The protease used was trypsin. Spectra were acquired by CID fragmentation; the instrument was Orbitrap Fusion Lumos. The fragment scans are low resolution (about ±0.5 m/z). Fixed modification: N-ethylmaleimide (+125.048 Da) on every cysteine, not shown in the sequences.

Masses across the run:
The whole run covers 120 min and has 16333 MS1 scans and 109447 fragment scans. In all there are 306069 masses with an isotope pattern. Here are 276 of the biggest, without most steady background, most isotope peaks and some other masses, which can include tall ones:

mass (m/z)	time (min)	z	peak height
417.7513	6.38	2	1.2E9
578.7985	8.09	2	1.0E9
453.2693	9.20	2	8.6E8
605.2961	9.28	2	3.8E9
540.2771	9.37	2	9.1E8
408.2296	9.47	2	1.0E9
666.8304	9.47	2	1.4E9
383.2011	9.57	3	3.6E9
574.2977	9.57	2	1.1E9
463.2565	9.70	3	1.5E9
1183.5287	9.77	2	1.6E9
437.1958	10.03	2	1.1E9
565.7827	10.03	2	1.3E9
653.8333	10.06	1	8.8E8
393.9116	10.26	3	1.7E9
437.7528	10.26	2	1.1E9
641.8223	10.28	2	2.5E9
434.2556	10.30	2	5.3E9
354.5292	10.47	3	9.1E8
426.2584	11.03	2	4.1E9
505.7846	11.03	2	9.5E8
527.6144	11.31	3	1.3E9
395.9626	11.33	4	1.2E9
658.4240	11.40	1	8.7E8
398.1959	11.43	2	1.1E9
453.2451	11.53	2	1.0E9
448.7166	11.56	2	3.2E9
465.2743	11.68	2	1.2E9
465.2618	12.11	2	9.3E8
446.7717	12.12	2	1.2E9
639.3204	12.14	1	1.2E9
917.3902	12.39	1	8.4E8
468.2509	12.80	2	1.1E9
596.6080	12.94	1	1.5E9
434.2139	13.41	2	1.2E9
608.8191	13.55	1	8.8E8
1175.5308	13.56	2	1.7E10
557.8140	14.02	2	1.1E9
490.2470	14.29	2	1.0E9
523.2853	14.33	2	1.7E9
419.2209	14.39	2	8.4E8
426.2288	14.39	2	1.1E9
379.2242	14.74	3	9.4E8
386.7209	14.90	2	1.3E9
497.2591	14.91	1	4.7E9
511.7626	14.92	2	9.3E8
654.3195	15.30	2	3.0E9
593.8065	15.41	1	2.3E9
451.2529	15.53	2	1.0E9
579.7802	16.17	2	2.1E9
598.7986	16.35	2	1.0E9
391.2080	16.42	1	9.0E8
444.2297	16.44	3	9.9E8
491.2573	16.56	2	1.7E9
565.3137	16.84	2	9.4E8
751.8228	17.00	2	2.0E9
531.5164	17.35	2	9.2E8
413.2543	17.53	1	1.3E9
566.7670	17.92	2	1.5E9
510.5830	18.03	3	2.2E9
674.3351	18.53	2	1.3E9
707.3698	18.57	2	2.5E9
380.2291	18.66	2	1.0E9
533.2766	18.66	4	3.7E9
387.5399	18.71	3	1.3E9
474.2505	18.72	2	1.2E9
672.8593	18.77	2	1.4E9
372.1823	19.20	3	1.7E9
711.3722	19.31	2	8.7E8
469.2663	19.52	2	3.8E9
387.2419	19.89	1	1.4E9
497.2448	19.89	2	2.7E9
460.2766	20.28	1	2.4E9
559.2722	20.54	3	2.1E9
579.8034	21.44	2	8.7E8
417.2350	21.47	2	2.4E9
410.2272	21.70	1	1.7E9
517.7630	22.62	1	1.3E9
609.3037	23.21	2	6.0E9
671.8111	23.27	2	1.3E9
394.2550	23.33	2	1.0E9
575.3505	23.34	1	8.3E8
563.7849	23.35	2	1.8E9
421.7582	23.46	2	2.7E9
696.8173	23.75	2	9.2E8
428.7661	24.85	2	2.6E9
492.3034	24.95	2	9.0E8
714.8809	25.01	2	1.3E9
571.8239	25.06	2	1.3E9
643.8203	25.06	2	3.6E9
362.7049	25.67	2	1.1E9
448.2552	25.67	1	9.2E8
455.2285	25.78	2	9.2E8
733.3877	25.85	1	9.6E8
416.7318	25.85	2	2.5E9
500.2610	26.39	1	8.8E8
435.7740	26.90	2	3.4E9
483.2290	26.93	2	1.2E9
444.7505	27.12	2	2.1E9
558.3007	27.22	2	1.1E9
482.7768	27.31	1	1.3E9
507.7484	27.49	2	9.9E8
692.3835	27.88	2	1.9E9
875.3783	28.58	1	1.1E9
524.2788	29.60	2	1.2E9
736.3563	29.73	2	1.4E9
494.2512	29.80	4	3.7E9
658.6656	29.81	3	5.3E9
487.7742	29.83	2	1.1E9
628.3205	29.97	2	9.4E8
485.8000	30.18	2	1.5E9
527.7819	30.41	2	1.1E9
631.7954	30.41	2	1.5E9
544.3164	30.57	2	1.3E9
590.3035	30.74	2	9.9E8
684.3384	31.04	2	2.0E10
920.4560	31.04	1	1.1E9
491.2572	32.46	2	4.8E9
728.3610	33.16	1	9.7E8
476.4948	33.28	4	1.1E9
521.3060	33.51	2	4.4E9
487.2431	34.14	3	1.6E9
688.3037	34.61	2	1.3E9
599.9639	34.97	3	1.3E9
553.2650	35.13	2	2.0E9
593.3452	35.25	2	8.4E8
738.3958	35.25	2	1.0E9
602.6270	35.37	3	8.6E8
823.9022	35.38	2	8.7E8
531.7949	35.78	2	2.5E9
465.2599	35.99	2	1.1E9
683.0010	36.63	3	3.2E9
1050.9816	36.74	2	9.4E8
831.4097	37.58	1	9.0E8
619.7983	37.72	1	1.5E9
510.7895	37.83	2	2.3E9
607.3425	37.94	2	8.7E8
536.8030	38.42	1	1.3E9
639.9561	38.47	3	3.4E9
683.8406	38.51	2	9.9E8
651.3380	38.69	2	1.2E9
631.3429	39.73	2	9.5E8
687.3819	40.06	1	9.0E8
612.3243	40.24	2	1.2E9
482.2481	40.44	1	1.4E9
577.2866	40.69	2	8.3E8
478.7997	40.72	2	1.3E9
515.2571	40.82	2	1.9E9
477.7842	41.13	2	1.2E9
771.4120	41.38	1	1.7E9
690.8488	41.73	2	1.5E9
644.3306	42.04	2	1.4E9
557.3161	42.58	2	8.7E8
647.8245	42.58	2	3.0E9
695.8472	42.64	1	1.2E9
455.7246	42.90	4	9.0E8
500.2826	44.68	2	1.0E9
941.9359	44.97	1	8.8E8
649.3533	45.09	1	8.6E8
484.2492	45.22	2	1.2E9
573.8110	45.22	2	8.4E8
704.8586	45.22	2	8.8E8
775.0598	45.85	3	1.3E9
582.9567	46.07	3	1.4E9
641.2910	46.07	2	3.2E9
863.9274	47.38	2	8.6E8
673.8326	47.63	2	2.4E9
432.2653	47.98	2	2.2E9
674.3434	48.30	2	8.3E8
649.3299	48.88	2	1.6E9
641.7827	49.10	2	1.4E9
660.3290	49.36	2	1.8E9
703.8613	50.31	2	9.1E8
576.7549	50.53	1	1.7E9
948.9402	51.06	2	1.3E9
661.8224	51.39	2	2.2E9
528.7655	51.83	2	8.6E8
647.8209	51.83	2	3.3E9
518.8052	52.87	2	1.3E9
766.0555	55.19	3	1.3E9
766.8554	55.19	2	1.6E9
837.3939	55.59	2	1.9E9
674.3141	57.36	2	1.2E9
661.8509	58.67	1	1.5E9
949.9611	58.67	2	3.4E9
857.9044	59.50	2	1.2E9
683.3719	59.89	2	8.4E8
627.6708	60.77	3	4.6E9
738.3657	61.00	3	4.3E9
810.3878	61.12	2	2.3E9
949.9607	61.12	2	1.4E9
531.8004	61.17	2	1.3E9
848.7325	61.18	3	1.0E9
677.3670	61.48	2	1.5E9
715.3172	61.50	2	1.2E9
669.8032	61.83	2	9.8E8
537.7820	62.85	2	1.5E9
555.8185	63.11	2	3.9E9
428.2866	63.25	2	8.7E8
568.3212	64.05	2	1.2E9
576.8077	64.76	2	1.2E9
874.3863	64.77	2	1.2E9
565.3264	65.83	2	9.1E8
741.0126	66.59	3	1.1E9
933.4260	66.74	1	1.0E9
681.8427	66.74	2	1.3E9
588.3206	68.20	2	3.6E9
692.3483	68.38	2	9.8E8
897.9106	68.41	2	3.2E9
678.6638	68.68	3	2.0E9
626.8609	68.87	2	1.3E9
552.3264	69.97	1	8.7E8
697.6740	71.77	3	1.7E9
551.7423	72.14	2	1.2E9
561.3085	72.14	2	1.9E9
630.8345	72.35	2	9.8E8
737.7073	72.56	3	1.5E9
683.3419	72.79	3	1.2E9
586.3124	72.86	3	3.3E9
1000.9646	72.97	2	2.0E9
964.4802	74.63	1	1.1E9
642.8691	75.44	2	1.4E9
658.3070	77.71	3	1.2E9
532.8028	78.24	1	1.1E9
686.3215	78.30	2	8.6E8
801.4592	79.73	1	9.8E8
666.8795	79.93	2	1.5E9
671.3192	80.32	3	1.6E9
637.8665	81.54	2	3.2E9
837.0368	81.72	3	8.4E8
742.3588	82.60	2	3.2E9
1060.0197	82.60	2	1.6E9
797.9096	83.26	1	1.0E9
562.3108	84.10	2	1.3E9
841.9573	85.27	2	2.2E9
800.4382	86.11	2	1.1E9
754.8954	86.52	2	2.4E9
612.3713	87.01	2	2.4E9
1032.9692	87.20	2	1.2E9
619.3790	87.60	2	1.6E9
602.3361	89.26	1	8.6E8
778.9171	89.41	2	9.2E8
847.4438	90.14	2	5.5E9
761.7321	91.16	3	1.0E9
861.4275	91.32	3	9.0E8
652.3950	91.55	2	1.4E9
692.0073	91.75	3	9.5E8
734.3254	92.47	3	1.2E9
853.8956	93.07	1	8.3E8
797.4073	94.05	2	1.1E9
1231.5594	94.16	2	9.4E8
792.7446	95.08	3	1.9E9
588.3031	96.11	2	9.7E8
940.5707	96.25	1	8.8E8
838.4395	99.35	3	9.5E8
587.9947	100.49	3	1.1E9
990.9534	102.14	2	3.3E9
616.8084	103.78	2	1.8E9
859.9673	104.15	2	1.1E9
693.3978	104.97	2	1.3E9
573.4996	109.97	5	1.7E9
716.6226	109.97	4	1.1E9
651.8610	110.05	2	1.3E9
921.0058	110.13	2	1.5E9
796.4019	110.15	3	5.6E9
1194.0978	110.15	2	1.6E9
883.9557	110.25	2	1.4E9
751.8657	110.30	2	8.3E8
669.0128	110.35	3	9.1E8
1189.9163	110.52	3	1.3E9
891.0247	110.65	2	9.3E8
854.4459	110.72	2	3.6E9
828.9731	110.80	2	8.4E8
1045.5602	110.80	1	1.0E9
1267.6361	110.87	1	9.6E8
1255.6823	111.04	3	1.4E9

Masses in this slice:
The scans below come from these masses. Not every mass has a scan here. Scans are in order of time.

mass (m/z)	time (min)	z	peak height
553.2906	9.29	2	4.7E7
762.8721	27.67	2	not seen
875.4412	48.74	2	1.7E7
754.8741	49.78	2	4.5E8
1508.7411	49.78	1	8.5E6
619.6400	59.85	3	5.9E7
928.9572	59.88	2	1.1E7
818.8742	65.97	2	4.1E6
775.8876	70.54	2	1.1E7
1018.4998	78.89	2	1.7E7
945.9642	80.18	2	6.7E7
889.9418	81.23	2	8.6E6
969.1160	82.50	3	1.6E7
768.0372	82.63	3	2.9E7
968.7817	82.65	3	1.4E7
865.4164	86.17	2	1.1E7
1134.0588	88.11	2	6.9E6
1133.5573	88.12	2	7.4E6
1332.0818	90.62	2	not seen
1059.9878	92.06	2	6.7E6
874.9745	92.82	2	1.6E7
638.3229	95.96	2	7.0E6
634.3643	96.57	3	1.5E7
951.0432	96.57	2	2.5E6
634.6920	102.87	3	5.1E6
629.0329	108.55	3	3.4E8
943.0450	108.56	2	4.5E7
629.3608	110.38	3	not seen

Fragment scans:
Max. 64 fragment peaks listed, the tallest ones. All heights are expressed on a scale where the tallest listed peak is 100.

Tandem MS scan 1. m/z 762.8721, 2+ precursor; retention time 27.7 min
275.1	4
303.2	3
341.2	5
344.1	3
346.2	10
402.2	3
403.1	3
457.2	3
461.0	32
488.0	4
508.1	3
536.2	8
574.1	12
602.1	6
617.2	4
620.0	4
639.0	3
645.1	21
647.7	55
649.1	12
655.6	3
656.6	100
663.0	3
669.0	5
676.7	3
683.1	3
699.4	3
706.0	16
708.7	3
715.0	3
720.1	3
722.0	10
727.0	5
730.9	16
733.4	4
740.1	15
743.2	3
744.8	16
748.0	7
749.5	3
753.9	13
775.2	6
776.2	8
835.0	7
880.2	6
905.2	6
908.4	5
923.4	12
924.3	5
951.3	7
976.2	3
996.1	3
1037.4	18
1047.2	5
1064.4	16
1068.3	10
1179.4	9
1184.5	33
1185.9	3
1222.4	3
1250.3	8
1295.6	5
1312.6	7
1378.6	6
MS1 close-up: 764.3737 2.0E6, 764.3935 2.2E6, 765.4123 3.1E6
Matches:
- IVQM[Oxidation]NYDAIDAGAK (0.99)
Assigned peaks:
275.1 → y3
341.2 → b3
346.2 → y4
461.0 → y5
488.0 → b4
574.1 → y6
602.1 → b5
645.1 → y7
647.7 → y12-H2O++
656.6 → y12++
706.0 → y13++
743.2 → y8-NH3
753.9 → precursor-H2O++
880.2 → b7
923.4 → y9
924.3 → y9 M+1
951.3 → b8
1037.4 → y10
1047.2 → b9-NH3
1064.4 → b9
1179.4 → b10
1184.5 → y11
1250.3 → b11
1312.6 → y12
1378.6 → b13

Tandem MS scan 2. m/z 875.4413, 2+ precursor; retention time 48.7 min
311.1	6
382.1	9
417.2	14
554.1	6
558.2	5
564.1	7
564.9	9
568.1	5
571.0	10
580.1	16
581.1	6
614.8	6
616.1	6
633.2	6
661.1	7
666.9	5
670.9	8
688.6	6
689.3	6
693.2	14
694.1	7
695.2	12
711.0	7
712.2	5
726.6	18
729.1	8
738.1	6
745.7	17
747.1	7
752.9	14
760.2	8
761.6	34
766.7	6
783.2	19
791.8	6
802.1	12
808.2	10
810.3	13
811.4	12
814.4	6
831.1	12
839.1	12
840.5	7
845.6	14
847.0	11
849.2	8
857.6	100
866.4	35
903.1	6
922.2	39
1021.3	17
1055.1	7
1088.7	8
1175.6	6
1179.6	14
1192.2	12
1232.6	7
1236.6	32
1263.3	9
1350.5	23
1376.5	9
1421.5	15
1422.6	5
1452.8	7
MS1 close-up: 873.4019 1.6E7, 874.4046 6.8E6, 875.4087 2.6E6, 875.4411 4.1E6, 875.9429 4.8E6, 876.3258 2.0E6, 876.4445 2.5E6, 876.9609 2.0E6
Matches:
- NLTANGGTVNDLYGNVK (0.99)
Assigned peaks:
311.1 → b3-H2O
382.1 → b4-H2O
417.2 → y4
554.1 → b6-NH3
571.0 → b6
580.1 → y5
581.1 → y5 M+1
693.2 → y6
694.1 → y6 M+1
729.1 → b8
752.9 → y15-H2O++
761.6 → y15++
808.2 → y7
810.3 → b9-H2O
866.4 → precursor-H2O++
922.2 → y8
1021.3 → y9
1179.6 → y11
1236.6 → y12
1350.5 → y13
1421.5 → y14
1422.6 → y14 M+1

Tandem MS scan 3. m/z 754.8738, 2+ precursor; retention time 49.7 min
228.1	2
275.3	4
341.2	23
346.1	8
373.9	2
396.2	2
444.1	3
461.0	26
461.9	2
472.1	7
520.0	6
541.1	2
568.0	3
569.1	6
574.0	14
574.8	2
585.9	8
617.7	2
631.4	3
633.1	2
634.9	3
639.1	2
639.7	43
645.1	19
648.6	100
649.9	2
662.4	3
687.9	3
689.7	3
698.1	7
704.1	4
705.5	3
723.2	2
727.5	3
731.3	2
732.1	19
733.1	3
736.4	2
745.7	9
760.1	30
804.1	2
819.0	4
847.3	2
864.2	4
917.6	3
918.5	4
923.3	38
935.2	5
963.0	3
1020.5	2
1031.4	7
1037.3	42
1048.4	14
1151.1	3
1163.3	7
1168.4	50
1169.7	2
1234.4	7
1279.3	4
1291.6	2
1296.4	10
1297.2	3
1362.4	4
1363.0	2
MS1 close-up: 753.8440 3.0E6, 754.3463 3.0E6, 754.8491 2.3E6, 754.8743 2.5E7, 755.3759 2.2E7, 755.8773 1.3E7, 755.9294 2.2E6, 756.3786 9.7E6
Relative to scan 1, the neutral mass is about 16.00 Da lighter. Recurring here: scan 1's b3, y4, y5, y6, y7, y9 and y10. Moved by the same mass: scan 1's b4 to 472.1, b5 to 585.9, b7 to 864.2, b8 to 935.2, b9 to 1048.4.
Matches:
- IVQMNYDAIDAGAK (0.99)
Assigned peaks:
341.2 → b3
346.1 → y4
461.0 → y5
461.9 → y5 M+1
472.1 → b4
568.0 → b5-H2O
569.1 → b5-NH3
574.0 → y6
585.9 → b5
639.7 → y12-H2O++
645.1 → y7
648.6 → y12++
698.1 → y13++
731.3 → b6-H2O
732.1 → b6-NH3
733.1 → b6-NH3 M+1
745.7 → precursor-H2O++
760.1 → y8
847.3 → b7-NH3
864.2 → b7
923.3 → y9
935.2 → b8
1031.4 → b9-NH3
1037.3 → y10
1048.4 → b9
1163.3 → b10
1168.4 → y11
1234.4 → b11
1279.3 → y12-NH3
1291.6 → b12
1296.4 → y12
1362.4 → b13

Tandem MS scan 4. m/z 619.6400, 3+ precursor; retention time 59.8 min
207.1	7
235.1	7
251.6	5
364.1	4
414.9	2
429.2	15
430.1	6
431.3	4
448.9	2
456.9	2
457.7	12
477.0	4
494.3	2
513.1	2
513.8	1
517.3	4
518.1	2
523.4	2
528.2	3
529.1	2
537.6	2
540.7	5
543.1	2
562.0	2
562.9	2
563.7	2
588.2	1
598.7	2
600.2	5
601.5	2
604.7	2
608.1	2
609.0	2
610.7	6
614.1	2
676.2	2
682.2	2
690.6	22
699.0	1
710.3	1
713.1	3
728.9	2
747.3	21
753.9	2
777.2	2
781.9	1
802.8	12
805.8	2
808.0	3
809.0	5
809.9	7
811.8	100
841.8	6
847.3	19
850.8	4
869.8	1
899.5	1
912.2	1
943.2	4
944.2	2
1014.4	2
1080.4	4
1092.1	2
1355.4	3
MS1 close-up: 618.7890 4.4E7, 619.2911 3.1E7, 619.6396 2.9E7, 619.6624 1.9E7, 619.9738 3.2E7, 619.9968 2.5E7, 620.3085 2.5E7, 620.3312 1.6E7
Matches:
- YAELYHPISTDSFVSK (0.95)
Assigned peaks:
207.1 → a2
235.1 → b2
364.1 → b3
477.0 → b4
494.3 → b8++
540.7 → y10++
600.2 → y11-H2O++
690.6 → y12++
747.3 → y13++
802.8 → y14-H2O++
811.8 → y14++
847.3 → y15++
1080.4 → y10

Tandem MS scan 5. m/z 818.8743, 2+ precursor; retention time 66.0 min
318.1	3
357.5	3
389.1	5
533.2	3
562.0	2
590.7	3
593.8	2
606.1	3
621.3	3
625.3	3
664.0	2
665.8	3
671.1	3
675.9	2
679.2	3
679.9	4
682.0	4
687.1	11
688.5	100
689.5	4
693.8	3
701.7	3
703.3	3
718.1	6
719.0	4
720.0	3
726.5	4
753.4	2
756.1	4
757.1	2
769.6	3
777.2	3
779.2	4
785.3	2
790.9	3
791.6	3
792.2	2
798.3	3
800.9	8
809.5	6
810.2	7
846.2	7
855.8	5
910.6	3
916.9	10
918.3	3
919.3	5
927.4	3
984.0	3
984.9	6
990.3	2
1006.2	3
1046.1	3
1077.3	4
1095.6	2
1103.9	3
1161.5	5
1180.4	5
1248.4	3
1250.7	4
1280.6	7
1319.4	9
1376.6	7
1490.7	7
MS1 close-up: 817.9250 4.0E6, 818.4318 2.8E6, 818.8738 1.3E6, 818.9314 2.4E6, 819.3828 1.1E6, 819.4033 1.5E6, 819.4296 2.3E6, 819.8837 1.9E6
Matches: not identified

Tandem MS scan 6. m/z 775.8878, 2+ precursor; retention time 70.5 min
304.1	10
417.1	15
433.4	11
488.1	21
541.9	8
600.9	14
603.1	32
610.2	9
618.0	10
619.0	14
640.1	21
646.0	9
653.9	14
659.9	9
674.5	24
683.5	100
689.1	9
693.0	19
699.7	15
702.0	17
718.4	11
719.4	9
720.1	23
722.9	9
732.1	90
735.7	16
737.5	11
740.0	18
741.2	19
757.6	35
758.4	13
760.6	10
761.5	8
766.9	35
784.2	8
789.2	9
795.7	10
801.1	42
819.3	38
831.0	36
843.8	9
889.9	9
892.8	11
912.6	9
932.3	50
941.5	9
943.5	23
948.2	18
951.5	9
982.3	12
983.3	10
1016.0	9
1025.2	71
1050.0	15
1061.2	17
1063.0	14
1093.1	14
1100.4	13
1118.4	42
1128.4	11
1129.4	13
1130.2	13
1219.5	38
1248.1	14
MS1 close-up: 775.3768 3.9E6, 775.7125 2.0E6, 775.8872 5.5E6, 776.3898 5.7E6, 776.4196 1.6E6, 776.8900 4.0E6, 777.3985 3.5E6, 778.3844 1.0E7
Matches:
- AIFTGETVEDAIER (0.99)
Assigned peaks:
304.1 → y2 or a3
417.1 → y3
488.1 → y4
603.1 → y5
610.2 → y11++
619.0 → b6
683.5 → y12++
720.1 → b7
732.1 → y6
766.9 → precursor-H2O++
819.3 → b8
831.0 → y7
932.3 → y8
948.2 → b9
1061.2 → y9
1118.4 → y10
1219.5 → y11

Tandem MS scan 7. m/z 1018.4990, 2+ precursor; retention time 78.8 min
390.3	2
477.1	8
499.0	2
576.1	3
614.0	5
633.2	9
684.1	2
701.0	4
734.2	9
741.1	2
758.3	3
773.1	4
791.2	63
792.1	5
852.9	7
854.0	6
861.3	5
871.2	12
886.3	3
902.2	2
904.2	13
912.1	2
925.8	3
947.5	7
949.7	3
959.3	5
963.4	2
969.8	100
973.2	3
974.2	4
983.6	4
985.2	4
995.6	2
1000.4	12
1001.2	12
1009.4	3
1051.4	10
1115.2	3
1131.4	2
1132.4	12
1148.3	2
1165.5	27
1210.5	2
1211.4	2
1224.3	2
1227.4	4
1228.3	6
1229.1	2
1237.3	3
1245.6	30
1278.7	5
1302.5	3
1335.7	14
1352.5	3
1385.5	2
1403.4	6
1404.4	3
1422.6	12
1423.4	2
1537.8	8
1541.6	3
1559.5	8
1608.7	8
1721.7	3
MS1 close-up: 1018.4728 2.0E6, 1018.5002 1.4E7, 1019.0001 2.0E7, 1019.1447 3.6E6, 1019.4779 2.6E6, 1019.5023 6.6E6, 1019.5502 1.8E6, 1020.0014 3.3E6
Matches:
- NAELADSGINFIGTGVSGGEK (0.99)
Assigned peaks:
477.1 → y5
499.0 → b5
576.1 → y6
614.0 → b6
633.2 → y7
684.1 → b7-NH3
701.0 → b7
734.2 → y8
741.1 → b8-NH3
758.3 → b8
791.2 → y9
792.1 → y9 M+1
861.3 → y18++
871.2 → b9
886.3 → y10-H2O
904.2 → y10
925.8 → y19++
985.2 → b10
1009.4 → precursor-H2O++
1051.4 → y11
1132.4 → b11
1148.3 → y12-NH3
1165.5 → y12
1227.4 → b12-H2O
1245.6 → b12
1278.7 → y13
1302.5 → b13
1335.7 → y14
1385.5 → b14-H2O
1403.4 → b14
1404.4 → b14 M+1
1422.6 → y15
1537.8 → y16
1541.6 → b16-H2O
1559.5 → b16
1608.7 → y17
1721.7 → y18

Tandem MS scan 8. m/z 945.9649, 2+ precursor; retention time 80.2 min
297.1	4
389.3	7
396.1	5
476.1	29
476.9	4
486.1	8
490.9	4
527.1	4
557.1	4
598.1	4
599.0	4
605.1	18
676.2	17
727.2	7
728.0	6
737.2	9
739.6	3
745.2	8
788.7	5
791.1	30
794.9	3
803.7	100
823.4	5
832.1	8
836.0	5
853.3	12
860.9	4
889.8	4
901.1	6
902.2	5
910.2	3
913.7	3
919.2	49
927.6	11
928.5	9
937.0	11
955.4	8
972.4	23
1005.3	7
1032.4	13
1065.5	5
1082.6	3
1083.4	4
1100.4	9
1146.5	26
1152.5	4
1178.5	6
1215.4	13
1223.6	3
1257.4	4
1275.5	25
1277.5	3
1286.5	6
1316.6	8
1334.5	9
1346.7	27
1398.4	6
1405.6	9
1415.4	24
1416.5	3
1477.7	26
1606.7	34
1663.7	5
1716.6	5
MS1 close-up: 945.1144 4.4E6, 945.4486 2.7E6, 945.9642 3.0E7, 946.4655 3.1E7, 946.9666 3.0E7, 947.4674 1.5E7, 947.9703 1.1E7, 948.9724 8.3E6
Matches:
- NAVPTGQAFGDEFAPLEK (0.95)
Assigned peaks:
389.3 → y3
486.1 → y4
557.1 → y5
676.2 → y12++
739.6 → b8
803.7 → y15++
853.3 → y16++
937.0 → precursor-H2O++
1005.3 → y9
1152.5 → y10
1223.6 → y11
1316.6 → b13-H2O
1334.5 → b13
1405.6 → b14
1606.7 → y15

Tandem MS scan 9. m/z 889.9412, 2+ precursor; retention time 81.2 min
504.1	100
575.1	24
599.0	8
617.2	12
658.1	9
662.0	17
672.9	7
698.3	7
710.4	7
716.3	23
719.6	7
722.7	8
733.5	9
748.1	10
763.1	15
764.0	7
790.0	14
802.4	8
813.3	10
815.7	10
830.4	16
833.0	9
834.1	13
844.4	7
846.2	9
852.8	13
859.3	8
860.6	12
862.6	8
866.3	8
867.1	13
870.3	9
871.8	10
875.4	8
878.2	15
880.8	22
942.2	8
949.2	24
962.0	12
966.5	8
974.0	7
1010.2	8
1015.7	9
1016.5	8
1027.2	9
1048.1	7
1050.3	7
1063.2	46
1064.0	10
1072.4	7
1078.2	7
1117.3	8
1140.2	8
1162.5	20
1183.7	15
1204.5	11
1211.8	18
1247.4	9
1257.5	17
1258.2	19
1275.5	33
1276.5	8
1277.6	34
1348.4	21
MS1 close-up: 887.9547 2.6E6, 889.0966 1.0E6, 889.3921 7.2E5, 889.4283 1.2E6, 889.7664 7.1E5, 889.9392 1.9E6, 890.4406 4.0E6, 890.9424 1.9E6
Matches: no confident match

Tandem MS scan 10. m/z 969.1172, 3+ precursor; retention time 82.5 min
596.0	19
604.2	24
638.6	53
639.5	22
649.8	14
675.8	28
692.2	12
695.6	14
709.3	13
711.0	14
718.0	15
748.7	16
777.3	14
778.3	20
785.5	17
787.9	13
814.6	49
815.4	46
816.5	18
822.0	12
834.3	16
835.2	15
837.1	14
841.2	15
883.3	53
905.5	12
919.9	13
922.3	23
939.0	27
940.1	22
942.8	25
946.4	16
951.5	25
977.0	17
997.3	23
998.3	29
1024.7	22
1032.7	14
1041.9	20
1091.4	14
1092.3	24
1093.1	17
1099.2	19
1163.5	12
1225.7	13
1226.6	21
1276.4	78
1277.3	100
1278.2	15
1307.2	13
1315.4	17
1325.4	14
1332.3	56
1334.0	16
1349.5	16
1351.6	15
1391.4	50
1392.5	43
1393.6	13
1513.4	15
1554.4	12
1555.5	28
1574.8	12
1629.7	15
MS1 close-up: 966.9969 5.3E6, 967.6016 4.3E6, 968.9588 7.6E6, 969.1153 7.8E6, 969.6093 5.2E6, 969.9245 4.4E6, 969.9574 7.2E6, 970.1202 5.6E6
Matches:
- IKPEGAIQNNDGLYDPDCDEQGLFK isolated at M+1 (0.90)
Assigned peaks:
638.6 → y10++
675.8 → b13++
709.3 → b7
814.6 → b15++
834.3 → y13++
951.5 → b9
1092.3 → b19++
1163.5 → b11-NH3
1276.4 → y10
1332.3 → y23++
1391.4 → y11
1392.5 → y11 M+1
1554.4 → y12

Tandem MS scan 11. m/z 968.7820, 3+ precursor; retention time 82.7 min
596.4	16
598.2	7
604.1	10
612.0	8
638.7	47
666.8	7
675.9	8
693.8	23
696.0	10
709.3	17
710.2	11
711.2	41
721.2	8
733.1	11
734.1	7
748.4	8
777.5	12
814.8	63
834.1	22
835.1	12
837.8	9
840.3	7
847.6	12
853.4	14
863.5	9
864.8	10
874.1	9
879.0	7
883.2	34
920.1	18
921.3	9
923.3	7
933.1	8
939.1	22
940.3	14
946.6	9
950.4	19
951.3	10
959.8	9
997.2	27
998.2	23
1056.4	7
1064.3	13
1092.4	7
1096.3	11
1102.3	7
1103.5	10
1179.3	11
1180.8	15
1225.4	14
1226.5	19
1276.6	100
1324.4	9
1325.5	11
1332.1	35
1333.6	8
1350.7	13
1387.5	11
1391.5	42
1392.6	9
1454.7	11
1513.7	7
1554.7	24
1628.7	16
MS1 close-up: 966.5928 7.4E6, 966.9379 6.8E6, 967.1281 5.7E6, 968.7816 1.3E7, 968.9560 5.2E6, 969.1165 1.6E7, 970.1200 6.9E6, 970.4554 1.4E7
Matches:
- IKPEGAIQNNDGLYDPDCDEQGLFK (0.99)
Assigned peaks:
596.4 → b6
638.7 → y10++
666.8 → b13-H2O++
675.9 → b13++
709.3 → b7
721.2 → y6
748.4 → b14-H2O++
814.8 → b15++
1064.3 → y8
1092.4 → b19++
1179.3 → y9
1180.8 → b11
1276.6 → y10
1332.1 → y23++
1350.7 → b13
1391.5 → y11
1392.6 → y11 M+1
1513.7 → b14
1554.7 → y12
1628.7 → b15

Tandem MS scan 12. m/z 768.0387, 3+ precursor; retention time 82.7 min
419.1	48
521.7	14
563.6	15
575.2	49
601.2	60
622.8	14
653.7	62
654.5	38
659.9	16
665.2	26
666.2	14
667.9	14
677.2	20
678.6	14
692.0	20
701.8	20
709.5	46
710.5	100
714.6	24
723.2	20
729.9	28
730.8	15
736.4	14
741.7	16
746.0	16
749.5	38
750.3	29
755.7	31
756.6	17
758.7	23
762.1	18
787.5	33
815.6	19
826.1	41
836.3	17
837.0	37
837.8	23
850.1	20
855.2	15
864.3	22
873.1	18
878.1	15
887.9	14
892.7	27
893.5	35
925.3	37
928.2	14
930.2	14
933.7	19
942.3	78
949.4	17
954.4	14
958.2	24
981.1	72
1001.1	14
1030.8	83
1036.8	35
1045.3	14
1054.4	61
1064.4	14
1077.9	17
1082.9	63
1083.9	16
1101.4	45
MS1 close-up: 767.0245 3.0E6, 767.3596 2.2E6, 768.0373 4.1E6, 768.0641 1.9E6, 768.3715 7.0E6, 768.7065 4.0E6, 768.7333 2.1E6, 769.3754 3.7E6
Matches:
- HGFTNATDAADYLVNHGVPFR (0.99)
Assigned peaks:
419.1 → y3
575.2 → y5
601.2 → y10++
729.9 → y13++ or b14-H2O++
762.1 → precursor-H2O+++
787.5 → y14++
826.1 → y7
864.3 → b16++ or y16-H2O++
892.7 → b17++
925.3 → y8
930.2 → y17++
942.3 → b18++
981.1 → y18++
1054.4 → y19++
1064.4 → b20++
1082.9 → y20++
1101.4 → b11

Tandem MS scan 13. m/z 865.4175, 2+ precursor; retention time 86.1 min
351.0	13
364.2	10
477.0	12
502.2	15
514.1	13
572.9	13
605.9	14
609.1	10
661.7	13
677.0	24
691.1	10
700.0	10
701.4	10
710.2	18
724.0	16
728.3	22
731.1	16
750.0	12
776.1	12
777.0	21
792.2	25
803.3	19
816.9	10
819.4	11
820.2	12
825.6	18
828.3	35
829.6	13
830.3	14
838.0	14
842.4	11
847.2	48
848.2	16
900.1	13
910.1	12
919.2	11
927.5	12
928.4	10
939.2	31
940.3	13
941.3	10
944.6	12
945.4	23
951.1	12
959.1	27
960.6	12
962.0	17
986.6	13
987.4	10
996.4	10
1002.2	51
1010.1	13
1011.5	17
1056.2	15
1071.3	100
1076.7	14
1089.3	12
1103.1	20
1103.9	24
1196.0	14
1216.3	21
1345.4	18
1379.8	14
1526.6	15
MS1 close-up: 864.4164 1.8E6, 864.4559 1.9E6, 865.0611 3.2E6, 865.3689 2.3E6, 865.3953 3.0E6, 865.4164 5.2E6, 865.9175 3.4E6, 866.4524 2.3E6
Matches:
- GLTLELTGDSNDYFGK (0.99)
Assigned peaks:
351.0 → y3
514.1 → y4 or b5
609.1 → b6-H2O
710.2 → b7-H2O
728.3 → b7
830.3 → y7
900.1 → b9
945.4 → y8
1002.2 → y9
1103.1 → y10
1216.3 → y11 or b12
1345.4 → y12
1526.6 → b14

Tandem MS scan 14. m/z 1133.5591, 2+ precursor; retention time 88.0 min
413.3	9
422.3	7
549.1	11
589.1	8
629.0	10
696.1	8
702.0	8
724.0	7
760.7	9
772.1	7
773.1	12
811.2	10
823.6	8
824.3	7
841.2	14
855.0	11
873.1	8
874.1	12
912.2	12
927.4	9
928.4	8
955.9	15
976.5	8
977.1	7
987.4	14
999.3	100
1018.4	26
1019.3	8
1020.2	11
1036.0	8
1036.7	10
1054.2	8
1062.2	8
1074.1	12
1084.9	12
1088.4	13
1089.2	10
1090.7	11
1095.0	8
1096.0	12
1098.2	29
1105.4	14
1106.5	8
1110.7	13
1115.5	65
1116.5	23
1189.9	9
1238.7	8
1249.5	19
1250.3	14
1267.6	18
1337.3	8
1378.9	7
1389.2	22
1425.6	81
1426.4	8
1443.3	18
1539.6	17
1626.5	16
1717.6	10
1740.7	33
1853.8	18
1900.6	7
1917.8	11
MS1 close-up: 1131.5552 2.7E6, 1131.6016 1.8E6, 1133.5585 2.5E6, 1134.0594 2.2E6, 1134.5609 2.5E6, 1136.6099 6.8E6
Matches:
- EAIVINSNPETVSTDFSISDK (0.99)
Assigned peaks:
413.3 → b4
549.1 → y5
696.1 → y6
811.2 → y7
824.3 → b8-NH3
841.2 → b8
912.2 → y8
927.4 → y17++
977.1 → y18++
999.3 → y9
1098.2 → y10
1249.5 → b12-H2O
1250.3 → b12-H2O M+1
1267.6 → b12
1337.3 → b13-NH3
1425.6 → y13
1426.4 → y13 M+1
1539.6 → y14
1626.5 → y15
1717.6 → b16
1740.7 → y16
1853.8 → y17
1900.6 → b18-NH3
1917.8 → b18

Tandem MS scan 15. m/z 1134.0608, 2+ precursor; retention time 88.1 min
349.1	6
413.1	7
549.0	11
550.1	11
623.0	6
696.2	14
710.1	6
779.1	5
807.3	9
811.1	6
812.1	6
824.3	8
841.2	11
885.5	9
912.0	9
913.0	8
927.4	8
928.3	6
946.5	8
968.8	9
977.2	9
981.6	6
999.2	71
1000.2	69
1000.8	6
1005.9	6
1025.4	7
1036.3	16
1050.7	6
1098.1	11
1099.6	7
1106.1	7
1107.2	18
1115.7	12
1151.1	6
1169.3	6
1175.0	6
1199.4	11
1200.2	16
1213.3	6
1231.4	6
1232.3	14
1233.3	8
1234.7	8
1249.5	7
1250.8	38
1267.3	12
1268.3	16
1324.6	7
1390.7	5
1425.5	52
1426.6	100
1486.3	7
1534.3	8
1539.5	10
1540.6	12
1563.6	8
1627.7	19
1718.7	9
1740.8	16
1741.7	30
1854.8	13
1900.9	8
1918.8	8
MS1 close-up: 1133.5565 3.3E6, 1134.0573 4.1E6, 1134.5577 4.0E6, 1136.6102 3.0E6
Against scan 14, the neutral mass is about 1.00 Da heavier. Shared peaks include scan 14's y5, y6, y7, y8, y9, y10, y13 and y18++.
Matches:
- EAIVINSN[Deamidated]PETVSTDFSISDK (0.75)
- EAIVINSNPETVSTDFSISDK isolated at M+1 (0.10)
The 1 Da shift has two readings: isotope or deamidation.
Assigned peaks (best match):
349.1 → y3
413.1 → b4
549.0 → y5
623.0 → b6-NH3
696.2 → y6
710.1 → b7-NH3
811.1 → y7
824.3 → b8-H2O
912.0 → y8
977.2 → y18++
999.2 → y9
1098.1 → y10
1169.3 → b11
1199.4 → y11
1268.3 → b12
1425.5 → y13
1540.6 → y14
1627.7 → y15
1718.7 → b16
1741.7 → y16
1854.8 → y17
1900.9 → b18-H2O
1918.8 → b18

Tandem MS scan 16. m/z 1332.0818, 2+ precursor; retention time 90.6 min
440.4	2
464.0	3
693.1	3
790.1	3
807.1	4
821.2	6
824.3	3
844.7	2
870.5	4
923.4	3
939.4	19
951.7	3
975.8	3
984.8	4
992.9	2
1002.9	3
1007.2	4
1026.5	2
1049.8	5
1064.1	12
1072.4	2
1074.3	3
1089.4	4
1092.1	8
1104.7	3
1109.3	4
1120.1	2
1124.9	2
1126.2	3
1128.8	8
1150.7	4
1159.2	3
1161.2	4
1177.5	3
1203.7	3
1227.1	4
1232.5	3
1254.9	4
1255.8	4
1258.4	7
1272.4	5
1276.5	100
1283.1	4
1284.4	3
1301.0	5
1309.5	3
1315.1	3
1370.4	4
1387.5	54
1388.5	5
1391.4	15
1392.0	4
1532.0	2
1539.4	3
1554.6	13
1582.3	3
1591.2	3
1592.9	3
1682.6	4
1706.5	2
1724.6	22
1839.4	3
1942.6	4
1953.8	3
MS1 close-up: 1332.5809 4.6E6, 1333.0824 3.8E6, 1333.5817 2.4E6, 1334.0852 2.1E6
Against scan 11, this peptide measures about 241.18 Da lighter. Shared peaks include that scan's y8, y10, y11 and y12. Moved by the same mass: scan 11's b11 to 939.4 (b9 here), b13 to 1109.3 (b11 here), b14 to 1272.4 (b12 here), b15 to 1387.5 (b13 here).
Matches:
- PEGAIQNNDGLYDPDCDEQGLFK (0.90)
Assigned peaks:
693.1 → b7-NH3
824.3 → b8
939.4 → b9
1064.1 → y8
1109.3 → b11
1258.4 → y10-H2O
1272.4 → b12
1276.5 → y10
1370.4 → b13-NH3
1387.5 → b13
1388.5 → b13 M+1
1391.4 → y11
1554.6 → y12
1724.6 → y14
1942.6 → b17
1953.8 → y16

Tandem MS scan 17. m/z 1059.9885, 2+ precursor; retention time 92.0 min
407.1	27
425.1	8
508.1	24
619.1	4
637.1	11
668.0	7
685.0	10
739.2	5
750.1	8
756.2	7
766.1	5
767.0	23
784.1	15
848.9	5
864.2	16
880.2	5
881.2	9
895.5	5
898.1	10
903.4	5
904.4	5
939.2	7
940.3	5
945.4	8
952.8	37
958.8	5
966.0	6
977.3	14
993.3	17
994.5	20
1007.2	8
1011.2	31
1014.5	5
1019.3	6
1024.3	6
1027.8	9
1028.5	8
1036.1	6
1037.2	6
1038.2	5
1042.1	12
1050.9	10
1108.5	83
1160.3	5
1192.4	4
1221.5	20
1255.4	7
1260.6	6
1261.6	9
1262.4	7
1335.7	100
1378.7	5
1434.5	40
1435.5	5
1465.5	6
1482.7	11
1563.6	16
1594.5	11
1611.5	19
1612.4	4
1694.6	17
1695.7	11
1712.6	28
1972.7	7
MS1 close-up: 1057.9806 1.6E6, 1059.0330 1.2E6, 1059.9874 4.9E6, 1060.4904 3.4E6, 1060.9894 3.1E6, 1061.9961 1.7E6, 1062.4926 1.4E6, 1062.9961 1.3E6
Matches:
- FYNMEVNIDENLETPYK (0.99)
Assigned peaks:
407.1 → y3
425.1 → b3
508.1 → y4
619.1 → y5-H2O
637.1 → y5
668.0 → b5-NH3
685.0 → b5
750.1 → y6
756.2 → a6
766.1 → b6-H2O
767.0 → b6-NH3
784.1 → b6
864.2 → y7
880.2 → b7-H2O
881.2 → b7-NH3
898.1 → b7
977.3 → y16-H2O++
993.3 → y8 or b8-H2O
994.5 → b8-NH3
1011.2 → b8
1050.9 → precursor-H2O++
1108.5 → y9
1221.5 → y10
1255.4 → b10
1335.7 → y11
1434.5 → y12
1435.5 → y12 M+1
1465.5 → b12-NH3
1482.7 → b12
1563.6 → y13
1594.5 → b13-NH3
1611.5 → b13
1612.4 → b13 M+1
1694.6 → y14
1695.7 → y14 M+1
1712.6 → b14
1972.7 → b16

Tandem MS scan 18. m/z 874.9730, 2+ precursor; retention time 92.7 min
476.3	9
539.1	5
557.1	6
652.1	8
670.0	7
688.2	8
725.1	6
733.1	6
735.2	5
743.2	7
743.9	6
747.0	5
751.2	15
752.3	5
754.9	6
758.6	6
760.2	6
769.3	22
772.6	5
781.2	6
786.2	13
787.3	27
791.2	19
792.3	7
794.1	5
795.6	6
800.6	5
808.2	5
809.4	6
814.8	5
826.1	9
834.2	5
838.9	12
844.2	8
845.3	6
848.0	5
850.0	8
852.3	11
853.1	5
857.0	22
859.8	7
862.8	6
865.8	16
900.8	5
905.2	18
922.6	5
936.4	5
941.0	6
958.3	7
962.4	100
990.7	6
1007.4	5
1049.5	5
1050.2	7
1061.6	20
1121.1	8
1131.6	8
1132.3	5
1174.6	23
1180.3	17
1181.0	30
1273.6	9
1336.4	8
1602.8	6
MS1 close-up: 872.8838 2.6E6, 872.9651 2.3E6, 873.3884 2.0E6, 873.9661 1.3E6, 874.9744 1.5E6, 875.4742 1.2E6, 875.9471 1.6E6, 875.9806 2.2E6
Matches:
- STLSSVLVGNPAFEVTK (0.99)
Assigned peaks:
476.3 → y4 or b5
557.1 → b6-H2O
688.2 → b7
769.3 → b8-H2O
787.3 → b8
791.2 → y7
792.3 → y7 M+1
844.2 → b9
865.8 → precursor-H2O++
905.2 → y8
958.3 → b10
962.4 → y9
1061.6 → y10
1174.6 → y11
1273.6 → y12 or b13
1602.8 → b16

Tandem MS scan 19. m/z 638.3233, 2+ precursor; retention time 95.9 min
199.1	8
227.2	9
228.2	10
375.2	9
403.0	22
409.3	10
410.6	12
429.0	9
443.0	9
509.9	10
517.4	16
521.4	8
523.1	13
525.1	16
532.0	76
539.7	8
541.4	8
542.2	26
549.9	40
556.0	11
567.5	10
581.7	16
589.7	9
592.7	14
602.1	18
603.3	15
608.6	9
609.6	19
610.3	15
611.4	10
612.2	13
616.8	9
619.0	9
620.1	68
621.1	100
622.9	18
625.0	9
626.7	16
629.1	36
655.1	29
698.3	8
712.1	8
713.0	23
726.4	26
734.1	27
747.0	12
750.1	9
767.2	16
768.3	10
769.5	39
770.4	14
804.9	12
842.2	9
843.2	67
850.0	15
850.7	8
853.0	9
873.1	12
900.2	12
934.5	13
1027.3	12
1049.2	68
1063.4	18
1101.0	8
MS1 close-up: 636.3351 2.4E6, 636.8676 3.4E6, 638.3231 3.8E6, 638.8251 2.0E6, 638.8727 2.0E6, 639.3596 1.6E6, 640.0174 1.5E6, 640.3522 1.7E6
Matches:
- LLDEALAFCR (0.99)
Assigned peaks:
199.1 → a2
403.0 → y2
443.0 → a4
532.0 → y3-H2O
542.2 → b5
549.9 → y3
581.7 → y9++
621.1 → y4
629.1 → precursor-H2O++
655.1 → b6
698.3 → a7
726.4 → b7
734.1 → y5
873.1 → b8
1049.2 → y8

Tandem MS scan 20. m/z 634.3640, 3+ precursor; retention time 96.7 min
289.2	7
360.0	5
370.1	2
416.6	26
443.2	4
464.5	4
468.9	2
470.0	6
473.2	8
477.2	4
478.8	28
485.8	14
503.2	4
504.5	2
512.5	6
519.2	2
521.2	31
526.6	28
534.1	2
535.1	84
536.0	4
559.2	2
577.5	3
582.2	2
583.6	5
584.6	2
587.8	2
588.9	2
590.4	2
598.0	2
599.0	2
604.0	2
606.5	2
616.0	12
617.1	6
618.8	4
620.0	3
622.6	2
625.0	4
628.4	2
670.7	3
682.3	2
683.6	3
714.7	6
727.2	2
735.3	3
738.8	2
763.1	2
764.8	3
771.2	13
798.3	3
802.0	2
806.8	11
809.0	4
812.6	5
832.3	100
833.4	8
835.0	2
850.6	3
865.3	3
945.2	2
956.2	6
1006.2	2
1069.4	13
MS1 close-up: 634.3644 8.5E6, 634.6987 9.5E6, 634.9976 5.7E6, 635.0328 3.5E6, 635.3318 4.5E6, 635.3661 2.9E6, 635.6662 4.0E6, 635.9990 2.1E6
Matches:
- VRVNGVLM[Oxidation]ALPVYLAGGR (0.99)
Assigned peaks:
289.2 → y3
360.0 → y4
416.6 → y8++
473.2 → y5 or y9++
478.8 → b9++
526.6 → b10-NH3++ or b10-H2O++
535.1 → b10++
582.2 → y11++
714.7 → b13++
735.3 → y7
771.2 → b14++
806.8 → b15++
832.3 → y8
833.4 → y8 M+1
1069.4 → b10

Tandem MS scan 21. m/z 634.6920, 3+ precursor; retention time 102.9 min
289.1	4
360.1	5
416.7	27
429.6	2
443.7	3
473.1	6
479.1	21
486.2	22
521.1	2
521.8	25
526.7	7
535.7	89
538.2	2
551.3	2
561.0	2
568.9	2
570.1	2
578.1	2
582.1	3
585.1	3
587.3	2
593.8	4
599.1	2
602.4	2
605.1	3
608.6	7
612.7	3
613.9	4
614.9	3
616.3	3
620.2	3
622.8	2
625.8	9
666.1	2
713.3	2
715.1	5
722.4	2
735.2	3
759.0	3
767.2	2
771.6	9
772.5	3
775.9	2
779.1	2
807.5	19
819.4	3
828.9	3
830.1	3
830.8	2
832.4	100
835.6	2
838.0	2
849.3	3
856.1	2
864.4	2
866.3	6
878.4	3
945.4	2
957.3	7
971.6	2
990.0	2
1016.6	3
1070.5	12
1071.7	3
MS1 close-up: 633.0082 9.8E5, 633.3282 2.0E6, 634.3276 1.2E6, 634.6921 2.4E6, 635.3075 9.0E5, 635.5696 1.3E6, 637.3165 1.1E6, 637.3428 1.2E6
Compared with scan 20, the neutral mass is about 0.98 Da heavier. Recurring here: that scan's b9++, b14++, y3, y4, y7, y8, y8++ and y11++.
Matches:
- VRVN[Deamidated]GVLM[Oxidation]ALPVYLAGGR (0.85)
- anything else (0.15)
Assigned peaks:
289.1 → y3
360.1 → y4
416.7 → y8++
479.1 → b9++
535.7 → b10++
582.1 → y11++
735.2 → y7
771.6 → b14++
807.5 → b15++
832.4 → y8
864.4 → b17++
945.4 → y9
957.3 → b9
1016.6 → y10
1070.5 → b10

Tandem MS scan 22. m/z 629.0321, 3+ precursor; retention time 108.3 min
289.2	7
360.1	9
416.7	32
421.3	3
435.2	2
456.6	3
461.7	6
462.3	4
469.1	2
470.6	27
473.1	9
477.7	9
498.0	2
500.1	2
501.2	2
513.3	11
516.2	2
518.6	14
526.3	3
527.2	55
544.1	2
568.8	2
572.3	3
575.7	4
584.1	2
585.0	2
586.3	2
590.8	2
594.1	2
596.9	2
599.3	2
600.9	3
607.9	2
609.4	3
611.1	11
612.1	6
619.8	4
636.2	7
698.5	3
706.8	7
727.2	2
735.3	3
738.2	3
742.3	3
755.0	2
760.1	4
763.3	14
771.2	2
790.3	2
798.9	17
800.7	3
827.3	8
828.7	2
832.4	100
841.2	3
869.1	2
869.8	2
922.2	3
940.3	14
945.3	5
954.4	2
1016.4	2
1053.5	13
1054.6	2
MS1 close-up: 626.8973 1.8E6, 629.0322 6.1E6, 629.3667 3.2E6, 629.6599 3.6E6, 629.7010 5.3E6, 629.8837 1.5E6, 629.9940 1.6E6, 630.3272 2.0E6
Against scan 20, the neutral mass is about 16.00 Da lighter. Recurring here: scan 20's y3, y4, y7, y8 and y8++. Shifted by that mass, divided by the ion's charge: scan 20's b9++ to 470.6, b10 to 1053.5, b10++ to 527.2, b13++ to 706.8, b14++ to 763.3.
Matches:
- VRVNGVLMALPVYLAGGR (0.99)
Assigned peaks:
289.2 → y3
360.1 → y4
416.7 → y8++
435.2 → b8++
469.1 → b4
470.6 → b9++
473.1 → y5
518.6 → b10-H2O++ or b10-NH3++
526.3 → b5
527.2 → b10++
575.7 → b11++
636.2 → y6
706.8 → b13++
735.3 → y7
763.3 → b14++
798.9 → b15++
827.3 → b16++
832.4 → y8
940.3 → b9
1053.5 → b10
1054.6 → b10 M+1

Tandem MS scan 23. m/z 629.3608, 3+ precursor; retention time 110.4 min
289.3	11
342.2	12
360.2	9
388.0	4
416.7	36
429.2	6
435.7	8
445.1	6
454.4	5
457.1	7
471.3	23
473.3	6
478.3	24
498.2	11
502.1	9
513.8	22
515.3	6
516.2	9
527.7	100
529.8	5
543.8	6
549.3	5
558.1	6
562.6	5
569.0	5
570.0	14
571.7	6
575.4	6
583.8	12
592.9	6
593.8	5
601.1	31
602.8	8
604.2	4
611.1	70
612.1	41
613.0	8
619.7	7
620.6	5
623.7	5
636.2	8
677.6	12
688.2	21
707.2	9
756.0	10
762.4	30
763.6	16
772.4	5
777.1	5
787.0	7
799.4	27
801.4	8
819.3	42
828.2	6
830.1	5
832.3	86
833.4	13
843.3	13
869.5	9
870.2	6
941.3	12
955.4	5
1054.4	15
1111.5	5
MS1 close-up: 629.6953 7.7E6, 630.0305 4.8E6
Relative to scan 22, this peptide measures about 0.99 Da heavier. The peaks in common include scan 22's b8++, b10++, b13++, b15++, y4, y6, y8 and y8++.
Matches:
- VRVN[Deamidated]GVLMALPVYLAGGR (0.60)
- anything else (0.40)
Assigned peaks:
342.2 → y4-H2O
360.2 → y4
416.7 → y8++
435.7 → b8++
471.3 → b9++
527.7 → b10++
636.2 → y6
707.2 → b13++
799.4 → b15++
819.3 → b16-H2O++ or b16-NH3++
832.3 → y8
833.4 → y8 M+1
941.3 → b9
1054.4 → b10

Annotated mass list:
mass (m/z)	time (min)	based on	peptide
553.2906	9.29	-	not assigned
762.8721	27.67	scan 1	IVQM[Oxidation]NYDAIDAGAK
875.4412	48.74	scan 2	NLTANGGTVNDLYGNVK
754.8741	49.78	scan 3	IVQMNYDAIDAGAK
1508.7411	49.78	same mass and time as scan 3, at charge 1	IVQMNYDAIDAGAK
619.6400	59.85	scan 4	YAELYHPISTDSFVSK
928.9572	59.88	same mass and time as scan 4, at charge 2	YAELYHPISTDSFVSK
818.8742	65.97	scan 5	not assigned
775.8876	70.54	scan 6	AIFTGETVEDAIER
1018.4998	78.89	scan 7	NAELADSGINFIGTGVSGGEK
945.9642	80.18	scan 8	NAVPTGQAFGDEFAPLEK
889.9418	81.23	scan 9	not assigned
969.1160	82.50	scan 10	IKPEGAIQNNDGLYDPDCDEQGLFK isolated at M+1
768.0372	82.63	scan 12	HGFTNATDAADYLVNHGVPFR
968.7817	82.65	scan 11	IKPEGAIQNNDGLYDPDCDEQGLFK
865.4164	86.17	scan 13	GLTLELTGDSNDYFGK
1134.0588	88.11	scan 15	EAIVINSN[Deamidated]PETVSTDFSISDK (uncertain)
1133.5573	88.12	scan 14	EAIVINSNPETVSTDFSISDK
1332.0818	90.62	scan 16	PEGAIQNNDGLYDPDCDEQGLFK
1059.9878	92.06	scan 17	FYNMEVNIDENLETPYK
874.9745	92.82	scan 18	STLSSVLVGNPAFEVTK
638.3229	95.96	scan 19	LLDEALAFCR
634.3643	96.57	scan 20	VRVNGVLM[Oxidation]ALPVYLAGGR
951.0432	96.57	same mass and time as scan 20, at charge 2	VRVNGVLM[Oxidation]ALPVYLAGGR
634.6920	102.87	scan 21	VRVN[Deamidated]GVLM[Oxidation]ALPVYLAGGR
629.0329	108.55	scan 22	VRVNGVLMALPVYLAGGR
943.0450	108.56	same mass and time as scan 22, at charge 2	VRVNGVLMALPVYLAGGR
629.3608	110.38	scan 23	VRVN[Deamidated]GVLMALPVYLAGGR (uncertain)